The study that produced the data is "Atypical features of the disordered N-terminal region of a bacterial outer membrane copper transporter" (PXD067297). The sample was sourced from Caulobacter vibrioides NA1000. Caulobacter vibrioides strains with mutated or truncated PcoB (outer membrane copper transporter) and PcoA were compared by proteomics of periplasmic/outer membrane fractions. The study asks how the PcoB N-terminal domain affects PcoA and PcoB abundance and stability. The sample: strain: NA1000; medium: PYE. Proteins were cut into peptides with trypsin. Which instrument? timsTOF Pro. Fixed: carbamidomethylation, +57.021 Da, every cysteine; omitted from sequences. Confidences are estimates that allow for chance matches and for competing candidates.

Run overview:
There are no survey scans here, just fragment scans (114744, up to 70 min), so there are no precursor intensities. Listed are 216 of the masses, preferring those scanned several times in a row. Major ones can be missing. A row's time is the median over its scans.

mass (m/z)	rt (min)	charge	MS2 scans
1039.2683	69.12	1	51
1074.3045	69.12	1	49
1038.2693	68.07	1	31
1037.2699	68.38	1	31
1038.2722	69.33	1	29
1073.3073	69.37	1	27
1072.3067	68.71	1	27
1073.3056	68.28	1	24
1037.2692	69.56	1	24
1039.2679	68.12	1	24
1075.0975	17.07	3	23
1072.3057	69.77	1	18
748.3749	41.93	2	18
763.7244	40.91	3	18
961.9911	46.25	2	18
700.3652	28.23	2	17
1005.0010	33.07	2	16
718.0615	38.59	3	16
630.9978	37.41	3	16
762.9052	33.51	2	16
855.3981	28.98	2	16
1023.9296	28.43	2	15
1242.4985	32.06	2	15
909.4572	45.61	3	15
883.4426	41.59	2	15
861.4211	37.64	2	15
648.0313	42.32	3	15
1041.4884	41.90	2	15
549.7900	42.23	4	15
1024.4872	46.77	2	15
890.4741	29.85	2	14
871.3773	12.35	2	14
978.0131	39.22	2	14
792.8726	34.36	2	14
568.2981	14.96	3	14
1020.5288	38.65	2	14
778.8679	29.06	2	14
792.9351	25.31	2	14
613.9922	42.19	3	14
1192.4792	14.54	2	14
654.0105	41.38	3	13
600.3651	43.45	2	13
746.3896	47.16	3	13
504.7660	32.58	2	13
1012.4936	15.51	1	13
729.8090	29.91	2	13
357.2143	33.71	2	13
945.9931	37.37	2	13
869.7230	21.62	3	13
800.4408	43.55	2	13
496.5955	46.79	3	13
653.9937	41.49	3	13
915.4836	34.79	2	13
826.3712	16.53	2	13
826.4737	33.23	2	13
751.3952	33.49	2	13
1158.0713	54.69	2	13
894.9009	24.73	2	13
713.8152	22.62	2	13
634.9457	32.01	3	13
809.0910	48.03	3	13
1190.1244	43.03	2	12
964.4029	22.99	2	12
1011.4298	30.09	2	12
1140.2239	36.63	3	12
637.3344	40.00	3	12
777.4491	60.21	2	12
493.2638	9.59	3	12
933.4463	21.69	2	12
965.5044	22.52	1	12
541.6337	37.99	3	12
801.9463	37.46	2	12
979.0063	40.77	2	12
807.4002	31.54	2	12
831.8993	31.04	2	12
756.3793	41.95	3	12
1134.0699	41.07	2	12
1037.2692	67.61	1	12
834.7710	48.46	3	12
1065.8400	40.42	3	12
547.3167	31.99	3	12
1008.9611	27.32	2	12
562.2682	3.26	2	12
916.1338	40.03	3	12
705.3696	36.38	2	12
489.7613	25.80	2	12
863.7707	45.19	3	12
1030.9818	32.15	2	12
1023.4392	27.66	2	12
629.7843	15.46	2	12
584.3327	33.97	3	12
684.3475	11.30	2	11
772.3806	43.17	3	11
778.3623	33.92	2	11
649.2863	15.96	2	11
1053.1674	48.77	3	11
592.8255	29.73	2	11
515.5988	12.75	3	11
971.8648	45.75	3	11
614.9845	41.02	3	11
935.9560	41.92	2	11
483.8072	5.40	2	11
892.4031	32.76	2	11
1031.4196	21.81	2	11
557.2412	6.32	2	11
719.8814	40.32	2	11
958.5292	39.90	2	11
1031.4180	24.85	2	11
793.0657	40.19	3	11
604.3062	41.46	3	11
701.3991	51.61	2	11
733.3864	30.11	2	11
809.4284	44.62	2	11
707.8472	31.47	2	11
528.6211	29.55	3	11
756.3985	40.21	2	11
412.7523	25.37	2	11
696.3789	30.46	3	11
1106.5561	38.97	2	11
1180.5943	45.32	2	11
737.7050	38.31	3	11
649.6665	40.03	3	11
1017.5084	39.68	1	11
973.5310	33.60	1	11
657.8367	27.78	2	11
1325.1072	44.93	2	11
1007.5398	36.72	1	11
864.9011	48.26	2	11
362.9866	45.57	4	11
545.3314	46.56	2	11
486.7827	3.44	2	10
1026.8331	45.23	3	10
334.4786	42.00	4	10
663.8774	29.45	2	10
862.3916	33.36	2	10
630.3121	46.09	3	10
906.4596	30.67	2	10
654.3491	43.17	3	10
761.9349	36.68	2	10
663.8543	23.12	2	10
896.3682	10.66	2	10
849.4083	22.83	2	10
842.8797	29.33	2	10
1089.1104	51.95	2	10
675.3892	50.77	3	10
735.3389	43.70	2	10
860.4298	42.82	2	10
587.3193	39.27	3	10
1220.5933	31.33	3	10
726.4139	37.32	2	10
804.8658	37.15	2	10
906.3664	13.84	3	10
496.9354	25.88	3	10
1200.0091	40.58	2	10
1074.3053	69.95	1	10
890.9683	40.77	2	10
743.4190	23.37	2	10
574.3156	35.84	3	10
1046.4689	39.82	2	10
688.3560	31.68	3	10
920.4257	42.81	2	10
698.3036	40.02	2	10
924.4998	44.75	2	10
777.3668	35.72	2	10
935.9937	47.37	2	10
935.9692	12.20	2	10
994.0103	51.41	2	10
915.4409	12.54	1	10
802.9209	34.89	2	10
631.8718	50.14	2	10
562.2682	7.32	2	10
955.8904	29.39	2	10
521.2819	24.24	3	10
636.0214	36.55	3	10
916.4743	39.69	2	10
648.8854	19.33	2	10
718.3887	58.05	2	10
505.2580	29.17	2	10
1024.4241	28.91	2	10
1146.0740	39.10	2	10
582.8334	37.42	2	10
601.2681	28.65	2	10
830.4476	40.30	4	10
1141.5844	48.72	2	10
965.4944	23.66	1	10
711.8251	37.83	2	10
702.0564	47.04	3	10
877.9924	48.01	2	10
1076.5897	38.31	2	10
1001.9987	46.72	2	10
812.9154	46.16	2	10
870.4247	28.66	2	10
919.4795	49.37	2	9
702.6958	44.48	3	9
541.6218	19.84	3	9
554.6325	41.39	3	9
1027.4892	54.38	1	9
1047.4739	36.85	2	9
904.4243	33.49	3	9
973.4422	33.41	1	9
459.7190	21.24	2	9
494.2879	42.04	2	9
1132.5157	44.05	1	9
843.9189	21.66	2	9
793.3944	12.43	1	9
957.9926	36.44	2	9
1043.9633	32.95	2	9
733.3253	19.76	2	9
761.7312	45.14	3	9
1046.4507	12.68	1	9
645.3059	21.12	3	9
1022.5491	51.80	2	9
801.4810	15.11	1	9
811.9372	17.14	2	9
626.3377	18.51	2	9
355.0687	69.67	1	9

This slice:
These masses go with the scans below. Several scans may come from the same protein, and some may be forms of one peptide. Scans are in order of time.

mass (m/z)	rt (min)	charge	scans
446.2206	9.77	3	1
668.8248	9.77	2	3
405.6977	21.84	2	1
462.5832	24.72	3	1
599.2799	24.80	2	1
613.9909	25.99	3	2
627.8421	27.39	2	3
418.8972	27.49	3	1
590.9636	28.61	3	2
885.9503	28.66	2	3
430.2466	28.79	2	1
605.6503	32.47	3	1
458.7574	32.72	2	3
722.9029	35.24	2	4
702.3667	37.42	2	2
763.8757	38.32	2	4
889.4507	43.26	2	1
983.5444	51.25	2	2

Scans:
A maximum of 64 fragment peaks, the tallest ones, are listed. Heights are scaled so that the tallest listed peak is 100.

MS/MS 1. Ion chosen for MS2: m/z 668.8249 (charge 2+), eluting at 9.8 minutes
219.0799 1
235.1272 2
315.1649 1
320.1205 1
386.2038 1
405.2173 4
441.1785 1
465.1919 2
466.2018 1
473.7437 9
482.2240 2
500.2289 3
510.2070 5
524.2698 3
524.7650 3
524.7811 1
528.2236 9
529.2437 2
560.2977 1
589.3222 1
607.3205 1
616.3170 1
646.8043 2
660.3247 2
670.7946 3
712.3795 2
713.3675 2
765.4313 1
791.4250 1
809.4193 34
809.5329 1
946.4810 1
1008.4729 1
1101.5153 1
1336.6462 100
Proposed peptides:
- SMATHPPTTTHR (prob. 90%)
Protein: O-succinylhomoserine sulfhydrylase (metZ, A0A0H3C9I9)
Peaks accounted for: b2 219.0799, y7++ 405.2173, y8++ 473.7437, a5 500.2289, b5-H2O 510.2070, y9++ 524.2698, b5 528.2236, y6 712.3795, y7-H2O 791.4250, y7 809.4193, y8 946.4810, parent 1336.6462

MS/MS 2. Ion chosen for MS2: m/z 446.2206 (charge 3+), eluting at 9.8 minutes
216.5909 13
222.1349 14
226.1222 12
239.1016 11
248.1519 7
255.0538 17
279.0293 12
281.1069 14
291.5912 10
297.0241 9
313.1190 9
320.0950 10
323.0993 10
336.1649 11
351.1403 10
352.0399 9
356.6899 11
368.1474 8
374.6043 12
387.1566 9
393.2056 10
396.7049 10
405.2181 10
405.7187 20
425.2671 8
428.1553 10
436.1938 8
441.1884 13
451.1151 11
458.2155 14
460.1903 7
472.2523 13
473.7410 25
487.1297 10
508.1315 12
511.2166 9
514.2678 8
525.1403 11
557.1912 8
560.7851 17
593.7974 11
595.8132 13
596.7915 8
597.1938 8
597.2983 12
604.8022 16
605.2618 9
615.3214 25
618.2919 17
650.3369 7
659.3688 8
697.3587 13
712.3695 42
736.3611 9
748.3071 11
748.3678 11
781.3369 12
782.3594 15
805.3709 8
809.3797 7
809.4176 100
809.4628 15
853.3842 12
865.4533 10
Same neutral mass as scan 1, in a different charge state and at about the same time. Recurring here: that scan's y6, y7, y7++ and y8++.
Proposed peptides:
- SMATHPPTTTHR (prob. 90%)
Protein: O-succinylhomoserine sulfhydrylase (metZ, A0A0H3C9I9)
Peaks accounted for: internal-THP 336.1649, y6++ 356.6899, y7-NH3++ 396.7049, y7++ 405.2181, internal-MATH 441.1884, y8++ 473.7410, y4 514.2678, y5-H2O 597.2983, y5 615.3214, y6 712.3695, b8-H2O 805.3709, y7 809.4176

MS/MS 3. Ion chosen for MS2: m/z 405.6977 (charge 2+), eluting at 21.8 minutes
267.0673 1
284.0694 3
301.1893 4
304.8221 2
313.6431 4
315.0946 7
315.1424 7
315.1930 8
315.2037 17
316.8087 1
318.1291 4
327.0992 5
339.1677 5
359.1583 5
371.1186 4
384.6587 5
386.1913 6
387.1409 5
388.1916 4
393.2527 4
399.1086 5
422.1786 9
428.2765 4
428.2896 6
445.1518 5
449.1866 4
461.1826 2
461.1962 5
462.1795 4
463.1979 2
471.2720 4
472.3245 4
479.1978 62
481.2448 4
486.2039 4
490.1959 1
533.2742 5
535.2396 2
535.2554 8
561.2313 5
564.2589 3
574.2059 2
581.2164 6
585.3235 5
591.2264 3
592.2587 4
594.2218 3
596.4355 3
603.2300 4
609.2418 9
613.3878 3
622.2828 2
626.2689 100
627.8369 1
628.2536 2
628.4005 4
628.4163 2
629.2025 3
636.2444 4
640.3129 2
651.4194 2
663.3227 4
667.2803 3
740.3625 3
Proposed peptides:
- ALFGSCR (prob. 80%)
Protein: O-succinylhomoserine sulfhydrylase (metZ, A0A0H3C9I9), if the peptide is right
Peaks accounted for: y5++ 313.6431, y2-NH3 318.1291, y3 422.1786, y4-H2O 461.1962, y4-NH3 462.1795, y4 479.1978, y5-NH3 609.2418, y5 626.2689

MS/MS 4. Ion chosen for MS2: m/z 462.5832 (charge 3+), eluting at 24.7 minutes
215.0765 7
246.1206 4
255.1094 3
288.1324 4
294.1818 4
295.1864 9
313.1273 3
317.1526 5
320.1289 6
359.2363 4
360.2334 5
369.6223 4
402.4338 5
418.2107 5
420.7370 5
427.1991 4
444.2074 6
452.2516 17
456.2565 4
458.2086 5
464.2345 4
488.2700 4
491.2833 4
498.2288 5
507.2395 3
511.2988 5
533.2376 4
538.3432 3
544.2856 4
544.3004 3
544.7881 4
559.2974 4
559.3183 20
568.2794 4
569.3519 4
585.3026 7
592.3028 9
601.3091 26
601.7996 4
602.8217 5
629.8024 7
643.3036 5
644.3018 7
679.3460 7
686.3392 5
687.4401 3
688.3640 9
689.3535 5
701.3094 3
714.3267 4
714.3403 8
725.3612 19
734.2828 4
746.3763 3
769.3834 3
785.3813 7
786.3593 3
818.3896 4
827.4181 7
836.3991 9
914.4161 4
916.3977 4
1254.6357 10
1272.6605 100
Proposed peptides:
- LADRIEEAELAR (prob. 99%)
Protein: Zinc protease (CCNA_03509, A0A0H3CBS2)
Peaks accounted for: y3 359.2363, b4 456.2565, y5 559.3183, b5 569.3519, y10-H2O++ 592.3028, y10++ 601.3091, y6 688.3640, b7 827.4181, y11-H2O 1254.6357, y11 1272.6605

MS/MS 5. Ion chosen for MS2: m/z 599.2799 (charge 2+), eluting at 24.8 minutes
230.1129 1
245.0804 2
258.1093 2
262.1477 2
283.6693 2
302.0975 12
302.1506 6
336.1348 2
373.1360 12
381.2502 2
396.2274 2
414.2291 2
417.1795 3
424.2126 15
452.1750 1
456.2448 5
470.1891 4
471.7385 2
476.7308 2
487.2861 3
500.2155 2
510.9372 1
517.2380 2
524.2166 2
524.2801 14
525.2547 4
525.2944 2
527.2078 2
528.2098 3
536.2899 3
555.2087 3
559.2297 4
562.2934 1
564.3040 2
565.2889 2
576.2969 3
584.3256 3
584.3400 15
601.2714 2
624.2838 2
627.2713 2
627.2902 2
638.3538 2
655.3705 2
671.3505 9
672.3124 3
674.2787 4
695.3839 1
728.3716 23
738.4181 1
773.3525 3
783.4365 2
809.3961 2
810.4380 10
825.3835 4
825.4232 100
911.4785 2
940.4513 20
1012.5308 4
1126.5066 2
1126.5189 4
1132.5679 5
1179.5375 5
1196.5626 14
Proposed peptides:
- AGEDPGFVYSR (prob. 99%)
Protein: O-succinylhomoserine sulfhydrylase (metZ, A0A0H3C9I9)
Peaks accounted for: a3 230.1129, b3 258.1093, y2 262.1477, internal-GED 302.0975, internal-PGF 302.1506, b4 373.1360, internal-DPGF 417.1795, b5-H2O 452.1750, b5 470.1891, y4 524.2801, b6 527.2078, y5 671.3505, b7 674.2787, y6 728.3716, b8 773.3525, y7 825.4232, y8 940.4513, y10 1126.5189

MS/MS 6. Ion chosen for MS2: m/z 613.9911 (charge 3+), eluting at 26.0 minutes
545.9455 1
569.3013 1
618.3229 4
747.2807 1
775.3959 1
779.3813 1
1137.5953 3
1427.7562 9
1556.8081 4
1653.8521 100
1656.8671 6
Proposed peptides:
- SVPEAERPSLGVTEGGVR (prob. 60%)
Protein: O-succinylhomoserine sulfhydrylase (metZ, A0A0H3C9I9), if the peptide is right
Peaks accounted for: y6 618.3229, y14 1427.7562, y15 1556.8081, y16 1653.8521

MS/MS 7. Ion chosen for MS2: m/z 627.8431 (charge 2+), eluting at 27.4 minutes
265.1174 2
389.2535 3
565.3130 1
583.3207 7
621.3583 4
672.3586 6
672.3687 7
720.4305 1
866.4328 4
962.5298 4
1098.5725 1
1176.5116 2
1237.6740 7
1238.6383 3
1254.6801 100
Proposed peptides:
- RPTLDPADLTR (prob. 90%)
Protein: Zinc protease (CCNA_03509, A0A0H3CBS2)
Peaks accounted for: y3 389.2535, b5-H2O 565.3130, b5 583.3207, y6 672.3687, b8 866.4328, y10 1098.5725, parent 1254.6801

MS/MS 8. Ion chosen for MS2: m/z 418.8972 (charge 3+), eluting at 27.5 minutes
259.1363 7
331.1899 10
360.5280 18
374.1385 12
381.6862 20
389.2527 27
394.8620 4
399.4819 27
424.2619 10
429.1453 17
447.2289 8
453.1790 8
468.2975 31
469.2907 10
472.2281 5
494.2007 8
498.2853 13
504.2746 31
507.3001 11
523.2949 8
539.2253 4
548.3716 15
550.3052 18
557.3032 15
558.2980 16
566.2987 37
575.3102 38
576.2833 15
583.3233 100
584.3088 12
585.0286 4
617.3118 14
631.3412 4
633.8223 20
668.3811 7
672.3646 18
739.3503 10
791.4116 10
The same neutral mass as scan 7, in a different charge state and at about the same time. Recurring here: scan 7's b5, y3 and y6.
Proposed peptides:
- RPTLDPADLTR (prob. 99%)
Protein: Zinc protease (CCNA_03509, A0A0H3CBS2)
Peaks accounted for: y2-NH3 259.1363, y3 389.2527, b4 468.2975, y4 504.2746, y5-H2O 557.3032, y5-NH3 558.2980, b5-NH3 566.2987, y5 575.3102, b5 583.3233, y6 672.3646

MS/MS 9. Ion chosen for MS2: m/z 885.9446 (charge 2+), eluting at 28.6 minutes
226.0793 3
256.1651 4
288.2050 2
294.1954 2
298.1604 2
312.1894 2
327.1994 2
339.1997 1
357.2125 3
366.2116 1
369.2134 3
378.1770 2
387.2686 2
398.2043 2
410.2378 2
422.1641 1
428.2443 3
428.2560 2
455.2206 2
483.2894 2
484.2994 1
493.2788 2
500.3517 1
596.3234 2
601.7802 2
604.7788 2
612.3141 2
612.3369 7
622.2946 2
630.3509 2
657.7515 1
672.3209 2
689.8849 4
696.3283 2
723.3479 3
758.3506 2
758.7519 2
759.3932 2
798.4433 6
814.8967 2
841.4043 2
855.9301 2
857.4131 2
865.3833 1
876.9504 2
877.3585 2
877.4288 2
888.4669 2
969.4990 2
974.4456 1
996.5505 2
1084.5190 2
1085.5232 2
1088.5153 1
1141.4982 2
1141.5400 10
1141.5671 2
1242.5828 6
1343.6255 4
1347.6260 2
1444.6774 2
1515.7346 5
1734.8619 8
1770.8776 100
Proposed peptides:
- AAIATTTGN[+0.9840]GDCHLVLR (prob. 98%)
Protein: Phospho-2-dehydro-3-deoxyheptonate aldolase (CCNA_01463, A0A0H3C6M7)
Peaks accounted for: b3 256.1651, y2 288.2050, b4 327.1994, internal-AIAT 357.2125, y3 387.2686, b5-H2O 410.2378, b5 428.2560, y4 500.3517, b7-H2O 612.3369, b7 630.3509, y12++ 672.3209, y14++ 758.3506, y15++ 814.8967, b10-H2O 841.4043, parent-H2O++ 876.9504, parent-NH3++ 877.4288, y8 969.4990, b11 974.4456, y9 1084.5190, y9 iso1 1085.5232, y10 1141.5400, y11 1242.5828, y12 1343.6255, y13 1444.6774, y14 1515.7346, parent 1770.8776

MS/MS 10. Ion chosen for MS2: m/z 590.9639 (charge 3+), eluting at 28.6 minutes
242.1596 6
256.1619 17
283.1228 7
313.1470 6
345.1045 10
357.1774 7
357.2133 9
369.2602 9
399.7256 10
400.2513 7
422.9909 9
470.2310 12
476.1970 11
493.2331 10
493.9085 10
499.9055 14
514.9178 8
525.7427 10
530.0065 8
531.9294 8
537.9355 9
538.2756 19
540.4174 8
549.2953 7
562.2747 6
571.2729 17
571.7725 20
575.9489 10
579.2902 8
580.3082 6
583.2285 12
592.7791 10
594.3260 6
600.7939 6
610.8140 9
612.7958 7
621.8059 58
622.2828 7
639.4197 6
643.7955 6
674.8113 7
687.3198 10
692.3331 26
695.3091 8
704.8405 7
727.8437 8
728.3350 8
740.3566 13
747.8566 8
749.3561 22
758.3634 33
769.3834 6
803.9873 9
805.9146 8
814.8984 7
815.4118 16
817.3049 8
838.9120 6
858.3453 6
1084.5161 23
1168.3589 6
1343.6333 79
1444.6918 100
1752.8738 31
The same neutral mass as scan 9, at another charge and at about the same time. Recurring here: scan 9's b3, y9, y12, y13, y14++ and y15++.
Proposed peptides:
- AAIATTTGN[+0.9840]GDCHLVLR (prob. 90%)
Protein: Phospho-2-dehydro-3-deoxyheptonate aldolase (CCNA_01463, A0A0H3C6M7)
Peaks accounted for: b3 256.1619, internal-GN[+0.9840]GD 345.1045, internal-AIAT 357.2133, y3-H2O 369.2602, y10-H2O++ 562.2747, y10++ 571.2729, y10++ iso1 571.7725, y11-H2O++ 612.7958, y11++ 621.8059, y14-H2O++ 749.3561, y14++ 758.3634, y15-H2O++ 805.9146, y15++ 814.8984, y9 1084.5161, y12 1343.6333, y13 1444.6918

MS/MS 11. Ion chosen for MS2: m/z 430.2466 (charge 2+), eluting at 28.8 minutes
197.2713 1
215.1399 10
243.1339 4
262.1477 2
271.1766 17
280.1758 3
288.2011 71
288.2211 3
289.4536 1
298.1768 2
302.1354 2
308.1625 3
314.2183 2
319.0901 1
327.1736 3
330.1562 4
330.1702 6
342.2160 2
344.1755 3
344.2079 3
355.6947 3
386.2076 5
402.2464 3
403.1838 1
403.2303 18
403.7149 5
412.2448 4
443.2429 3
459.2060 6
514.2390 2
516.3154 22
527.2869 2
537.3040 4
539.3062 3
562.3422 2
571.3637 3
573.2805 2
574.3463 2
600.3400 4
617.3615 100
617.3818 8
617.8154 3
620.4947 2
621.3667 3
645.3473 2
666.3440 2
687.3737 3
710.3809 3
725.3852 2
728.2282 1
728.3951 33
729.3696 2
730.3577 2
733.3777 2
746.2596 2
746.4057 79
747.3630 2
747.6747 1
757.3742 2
Proposed peptides:
- LETLDLR (prob. 65%)
- LETLDIR (prob. 30%)
Mass alone cannot separate the I and L versions.
Protein: O-succinylhomoserine sulfhydrylase (metZ, A0A0H3C9I9)
Fragments explained for the leading candidate: a2 215.1399, b2 243.1339, y2-NH3 271.1766, y2 288.2011, y3-NH3 386.2076, y3 403.2303, internal-ETLD 459.2060, y4 516.3154, y5-NH3 600.3400, y5 617.3615, y6-H2O 728.3951, y6-NH3 729.3696, y6 746.4057

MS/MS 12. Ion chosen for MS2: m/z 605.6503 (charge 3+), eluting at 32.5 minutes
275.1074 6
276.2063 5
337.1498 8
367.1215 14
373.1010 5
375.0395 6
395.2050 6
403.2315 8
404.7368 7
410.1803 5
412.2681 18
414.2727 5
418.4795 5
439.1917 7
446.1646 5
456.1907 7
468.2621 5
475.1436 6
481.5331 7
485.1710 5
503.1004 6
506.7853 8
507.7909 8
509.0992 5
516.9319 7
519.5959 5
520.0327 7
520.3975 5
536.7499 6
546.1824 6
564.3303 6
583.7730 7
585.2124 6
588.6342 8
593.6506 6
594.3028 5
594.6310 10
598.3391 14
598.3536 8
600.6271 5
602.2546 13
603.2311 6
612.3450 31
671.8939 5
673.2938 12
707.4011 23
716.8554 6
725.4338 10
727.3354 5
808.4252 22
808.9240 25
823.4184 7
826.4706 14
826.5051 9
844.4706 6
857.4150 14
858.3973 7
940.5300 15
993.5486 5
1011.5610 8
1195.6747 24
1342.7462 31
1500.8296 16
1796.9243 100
Proposed peptides:
- QADSAFALANTIAEHKK (prob. 99%)
Protein: O-succinylhomoserine sulfhydrylase (metZ, A0A0H3C9I9)
Peaks accounted for: internal-EHK 395.2050, internal-AFAL 403.2315, y7-H2O++ 404.7368, y3 412.2681, y11++ 598.3391, b6-H2O 602.2546, b6-NH3 603.2311, y5 612.3450, b7-H2O 673.2938, y13++ 707.4011, y6 725.4338, y15++ 808.4252, y15++ iso1 808.9240, y7 826.4706, b9-H2O 857.4150, b9-NH3 858.3973, y8 940.5300, y9-H2O 993.5486, y9 1011.5610, y11 1195.6747, y12 1342.7462, y14 1500.8296

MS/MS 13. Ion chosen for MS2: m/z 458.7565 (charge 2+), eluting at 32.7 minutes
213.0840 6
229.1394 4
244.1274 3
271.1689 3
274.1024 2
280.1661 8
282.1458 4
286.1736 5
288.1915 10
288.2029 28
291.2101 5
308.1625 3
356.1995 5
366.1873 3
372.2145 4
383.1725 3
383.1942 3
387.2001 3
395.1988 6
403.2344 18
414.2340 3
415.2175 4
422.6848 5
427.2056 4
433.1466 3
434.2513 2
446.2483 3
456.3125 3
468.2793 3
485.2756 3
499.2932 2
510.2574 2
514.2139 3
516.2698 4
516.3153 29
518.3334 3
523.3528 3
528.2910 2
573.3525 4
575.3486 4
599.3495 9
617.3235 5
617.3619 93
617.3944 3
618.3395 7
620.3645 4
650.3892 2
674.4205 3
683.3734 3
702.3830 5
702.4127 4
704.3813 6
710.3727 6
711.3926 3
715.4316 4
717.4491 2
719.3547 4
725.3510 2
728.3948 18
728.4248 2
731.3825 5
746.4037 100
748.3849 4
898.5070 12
Proposed peptides:
- GLETLDLR (prob. 99%)
Protein: O-succinylhomoserine sulfhydrylase (metZ, A0A0H3C9I9)
Peaks accounted for: b3-H2O 282.1458, y2 288.2029, b4-H2O 383.1942, y3 403.2344, y4 516.3153, y5-H2O 599.3495, y5 617.3619, y6-H2O 728.3948, y6 746.4037

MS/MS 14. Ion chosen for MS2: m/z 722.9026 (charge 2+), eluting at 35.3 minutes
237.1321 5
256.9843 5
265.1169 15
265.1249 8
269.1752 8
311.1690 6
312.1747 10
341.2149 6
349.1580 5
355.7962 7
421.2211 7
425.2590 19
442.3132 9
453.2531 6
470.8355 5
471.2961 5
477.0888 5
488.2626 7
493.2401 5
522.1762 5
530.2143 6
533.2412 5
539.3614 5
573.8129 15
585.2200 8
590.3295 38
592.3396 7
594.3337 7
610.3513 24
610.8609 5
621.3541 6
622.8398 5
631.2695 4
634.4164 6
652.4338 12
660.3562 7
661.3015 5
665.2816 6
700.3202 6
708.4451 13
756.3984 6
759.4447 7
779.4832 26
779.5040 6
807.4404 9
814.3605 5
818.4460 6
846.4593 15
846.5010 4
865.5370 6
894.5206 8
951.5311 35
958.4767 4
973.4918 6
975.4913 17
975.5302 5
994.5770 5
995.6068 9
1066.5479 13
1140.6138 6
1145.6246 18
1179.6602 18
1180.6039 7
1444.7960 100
Proposed peptides:
- LSVGLESVEDLKR (prob. 90%)
Protein: O-succinylhomoserine sulfhydrylase (metZ, A0A0H3C9I9)
Peaks accounted for: y8++ 488.2626, y11++ 622.8398, y5 660.3562, y6 759.4447, y7 846.4593, y8-NH3 958.4767, y8 975.4913, y10 1145.6246, parent 1444.7960

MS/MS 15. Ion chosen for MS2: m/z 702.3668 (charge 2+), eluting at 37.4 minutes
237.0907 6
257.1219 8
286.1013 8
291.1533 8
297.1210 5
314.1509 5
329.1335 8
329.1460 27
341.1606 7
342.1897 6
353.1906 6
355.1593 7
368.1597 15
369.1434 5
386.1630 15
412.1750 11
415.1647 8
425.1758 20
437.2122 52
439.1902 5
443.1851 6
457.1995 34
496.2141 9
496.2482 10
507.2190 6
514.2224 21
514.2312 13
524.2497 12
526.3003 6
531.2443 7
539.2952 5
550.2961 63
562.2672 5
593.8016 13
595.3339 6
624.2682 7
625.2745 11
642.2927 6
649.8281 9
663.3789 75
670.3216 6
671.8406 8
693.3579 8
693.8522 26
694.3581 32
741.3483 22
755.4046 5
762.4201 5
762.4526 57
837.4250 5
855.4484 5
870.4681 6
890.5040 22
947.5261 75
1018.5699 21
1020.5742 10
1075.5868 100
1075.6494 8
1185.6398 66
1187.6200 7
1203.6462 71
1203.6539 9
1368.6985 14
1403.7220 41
Proposed peptides:
- AEQGAGQVLLFDR (prob. 99%)
Protein: Zinc protease (CCNA_03509, A0A0H3CBS2)
Peaks accounted for: internal-QGA 257.1219, b3 329.1460, b4-H2O 368.1597, b4-NH3 369.1434, b4 386.1630, y3 437.2122, b5-H2O 439.1902, b5 457.1995, b6-H2O 496.2141, b6 514.2224, y4 550.2961, b7-H2O 624.2682, y5 663.3789, parent-H2O++ 693.3579, parent-NH3++ 693.8522, parent-NH3++ iso1 694.3581, b8 741.3483, y6 762.4526, y7 890.5040, y8 947.5261, y9 1018.5699, y10 1075.5868, y11-H2O 1185.6398, y11 1203.6462, parent 1403.7220

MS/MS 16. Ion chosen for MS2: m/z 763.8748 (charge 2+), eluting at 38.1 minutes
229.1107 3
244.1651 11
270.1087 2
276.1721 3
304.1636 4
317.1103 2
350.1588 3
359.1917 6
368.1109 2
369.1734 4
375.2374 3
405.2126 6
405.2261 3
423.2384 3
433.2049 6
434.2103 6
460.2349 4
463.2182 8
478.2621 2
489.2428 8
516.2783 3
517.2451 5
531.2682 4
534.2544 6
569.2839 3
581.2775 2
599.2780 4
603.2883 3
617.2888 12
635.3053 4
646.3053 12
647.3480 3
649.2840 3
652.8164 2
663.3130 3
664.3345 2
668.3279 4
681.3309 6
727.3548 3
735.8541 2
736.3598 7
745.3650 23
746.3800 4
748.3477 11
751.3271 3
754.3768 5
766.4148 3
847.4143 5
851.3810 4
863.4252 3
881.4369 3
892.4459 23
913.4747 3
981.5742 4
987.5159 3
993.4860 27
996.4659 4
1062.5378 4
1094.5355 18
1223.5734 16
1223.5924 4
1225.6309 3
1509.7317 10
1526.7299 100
Proposed peptides:
- FGVETTFVDATDPK (prob. 99%)
Protein: O-succinylhomoserine sulfhydrylase (metZ, A0A0H3C9I9)
Peaks accounted for: y2 244.1651, a3 276.1721, b3 304.1636, y3 359.1917, a4 405.2126, b4 433.2049, y4 460.2349, internal-TFVD 463.2182, y5 531.2682, b5 534.2544, y11-H2O++ 603.2883, b6-H2O 617.2888, b6 635.3053, y6 646.3053, y12-H2O++ 652.8164, y13-H2O++ 681.3309, y7-H2O 727.3548, y7 745.3650, b8-H2O 863.4252, b8 881.4369, y8 892.4459, y9 993.4860, b9 996.4659, y10 1094.5355, y11 1223.5734, parent 1526.7299

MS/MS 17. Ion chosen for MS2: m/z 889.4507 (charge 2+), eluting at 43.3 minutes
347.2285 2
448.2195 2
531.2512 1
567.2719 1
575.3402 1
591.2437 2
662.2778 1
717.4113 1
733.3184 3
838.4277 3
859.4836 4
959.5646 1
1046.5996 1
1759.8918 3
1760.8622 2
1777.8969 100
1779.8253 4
Proposed peptides:
- TPNYDAASVAAAAEVLSK (prob. 90%)
Protein: Phospho-2-dehydro-3-deoxyheptonate aldolase (CCNA_01463, A0A0H3C6M7)
Peaks accounted for: y3 347.2285, y5 575.3402, b5 591.2437, b6 662.2778, y7 717.4113, b7 733.3184, y9 859.4836, parent 1777.8969

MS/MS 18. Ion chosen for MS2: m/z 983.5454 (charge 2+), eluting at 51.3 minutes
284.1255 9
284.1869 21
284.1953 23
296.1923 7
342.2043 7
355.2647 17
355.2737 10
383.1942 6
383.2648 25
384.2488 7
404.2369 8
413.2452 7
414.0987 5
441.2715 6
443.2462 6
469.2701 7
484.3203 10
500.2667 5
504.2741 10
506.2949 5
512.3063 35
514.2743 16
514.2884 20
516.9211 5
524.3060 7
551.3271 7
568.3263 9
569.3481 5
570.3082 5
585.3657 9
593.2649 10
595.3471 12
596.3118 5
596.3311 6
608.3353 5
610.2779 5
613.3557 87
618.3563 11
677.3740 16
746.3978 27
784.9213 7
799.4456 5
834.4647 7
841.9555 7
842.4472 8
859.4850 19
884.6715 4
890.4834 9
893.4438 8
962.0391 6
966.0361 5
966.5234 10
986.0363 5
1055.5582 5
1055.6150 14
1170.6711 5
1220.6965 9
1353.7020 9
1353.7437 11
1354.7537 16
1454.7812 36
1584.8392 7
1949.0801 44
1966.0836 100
Proposed peptides:
- AVLVETPSNPVLEITDIR (prob. 90%)
Protein: O-succinylhomoserine sulfhydrylase (metZ, A0A0H3C9I9)
Peaks accounted for: b3 284.1953, internal-LVE 342.2043, b4 383.2648, internal-VLVE 441.2715, internal-LVET 443.2462, y4 504.2741, b5 512.3063, b6-H2O 595.3471, internal-PSNPVL 608.3353, b6 613.3557, y12++ 677.3740, y6 746.3978, y15++ 841.9555, y7-NH3 842.4472, y7 859.4850, y9 1055.6150, b12 1220.6965, y12 1353.7437, y12 iso1 1354.7537, y13 1454.7812, parent 1966.0836

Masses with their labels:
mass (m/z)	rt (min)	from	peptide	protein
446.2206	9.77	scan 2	SMATHPPTTTHR	metZ
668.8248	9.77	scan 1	SMATHPPTTTHR	metZ
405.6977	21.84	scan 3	ALFGSCR (uncertain)	metZ, if the peptide is right
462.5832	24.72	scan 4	LADRIEEAELAR	Zinc protease (A0A0H3CBS2)
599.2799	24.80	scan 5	AGEDPGFVYSR	metZ
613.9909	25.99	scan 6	SVPEAERPSLGVTEGGVR (uncertain)	metZ, if the peptide is right
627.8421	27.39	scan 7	RPTLDPADLTR	Zinc protease (A0A0H3CBS2)
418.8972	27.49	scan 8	RPTLDPADLTR	Zinc protease (A0A0H3CBS2)
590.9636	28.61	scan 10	AAIATTTGN[+0.9840]GDCHLVLR	Phospho-2-dehydro-3-deoxyheptonate aldolase (A0A0H3C6M7)
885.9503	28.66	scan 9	AAIATTTGN[+0.9840]GDCHLVLR	Phospho-2-dehydro-3-deoxyheptonate aldolase (A0A0H3C6M7)
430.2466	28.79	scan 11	LETLDLR (I or L uncertain)	metZ
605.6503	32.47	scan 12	QADSAFALANTIAEHKK	metZ
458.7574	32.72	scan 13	GLETLDLR	metZ
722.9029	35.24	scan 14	LSVGLESVEDLKR	metZ
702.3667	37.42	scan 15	AEQGAGQVLLFDR	Zinc protease (A0A0H3CBS2)
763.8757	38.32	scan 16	FGVETTFVDATDPK	metZ
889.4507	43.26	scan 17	TPNYDAASVAAAAEVLSK	Phospho-2-dehydro-3-deoxyheptonate aldolase (A0A0H3C6M7)
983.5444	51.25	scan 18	AVLVETPSNPVLEITDIR	metZ

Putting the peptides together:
- Scans 1, 2, 5, 11, 12, 13, 14, 16 and 18: 8 peptides of O-succinylhomoserine sulfhydrylase (metZ, A0A0H3C9I9). These scans cover residues 50-60, 127-140, 152-169, 256-263, 267-283, 343-354 and 373-385 of its 394 residues. Scans 3 and 6 may belong here too.
- Scans 4, 7, 8 and 15: 3 peptides of Zinc protease (CCNA_03509, A0A0H3CBS2). These scans cover residues 109-119, 323-334 and 354-366 of its 423 residues.
- Scans 9, 10 and 17: 2 peptides of Phospho-2-dehydro-3-deoxyheptonate aldolase (CCNA_01463, A0A0H3C6M7). These scans cover residues 229-245 and 249-266 of its 369 residues.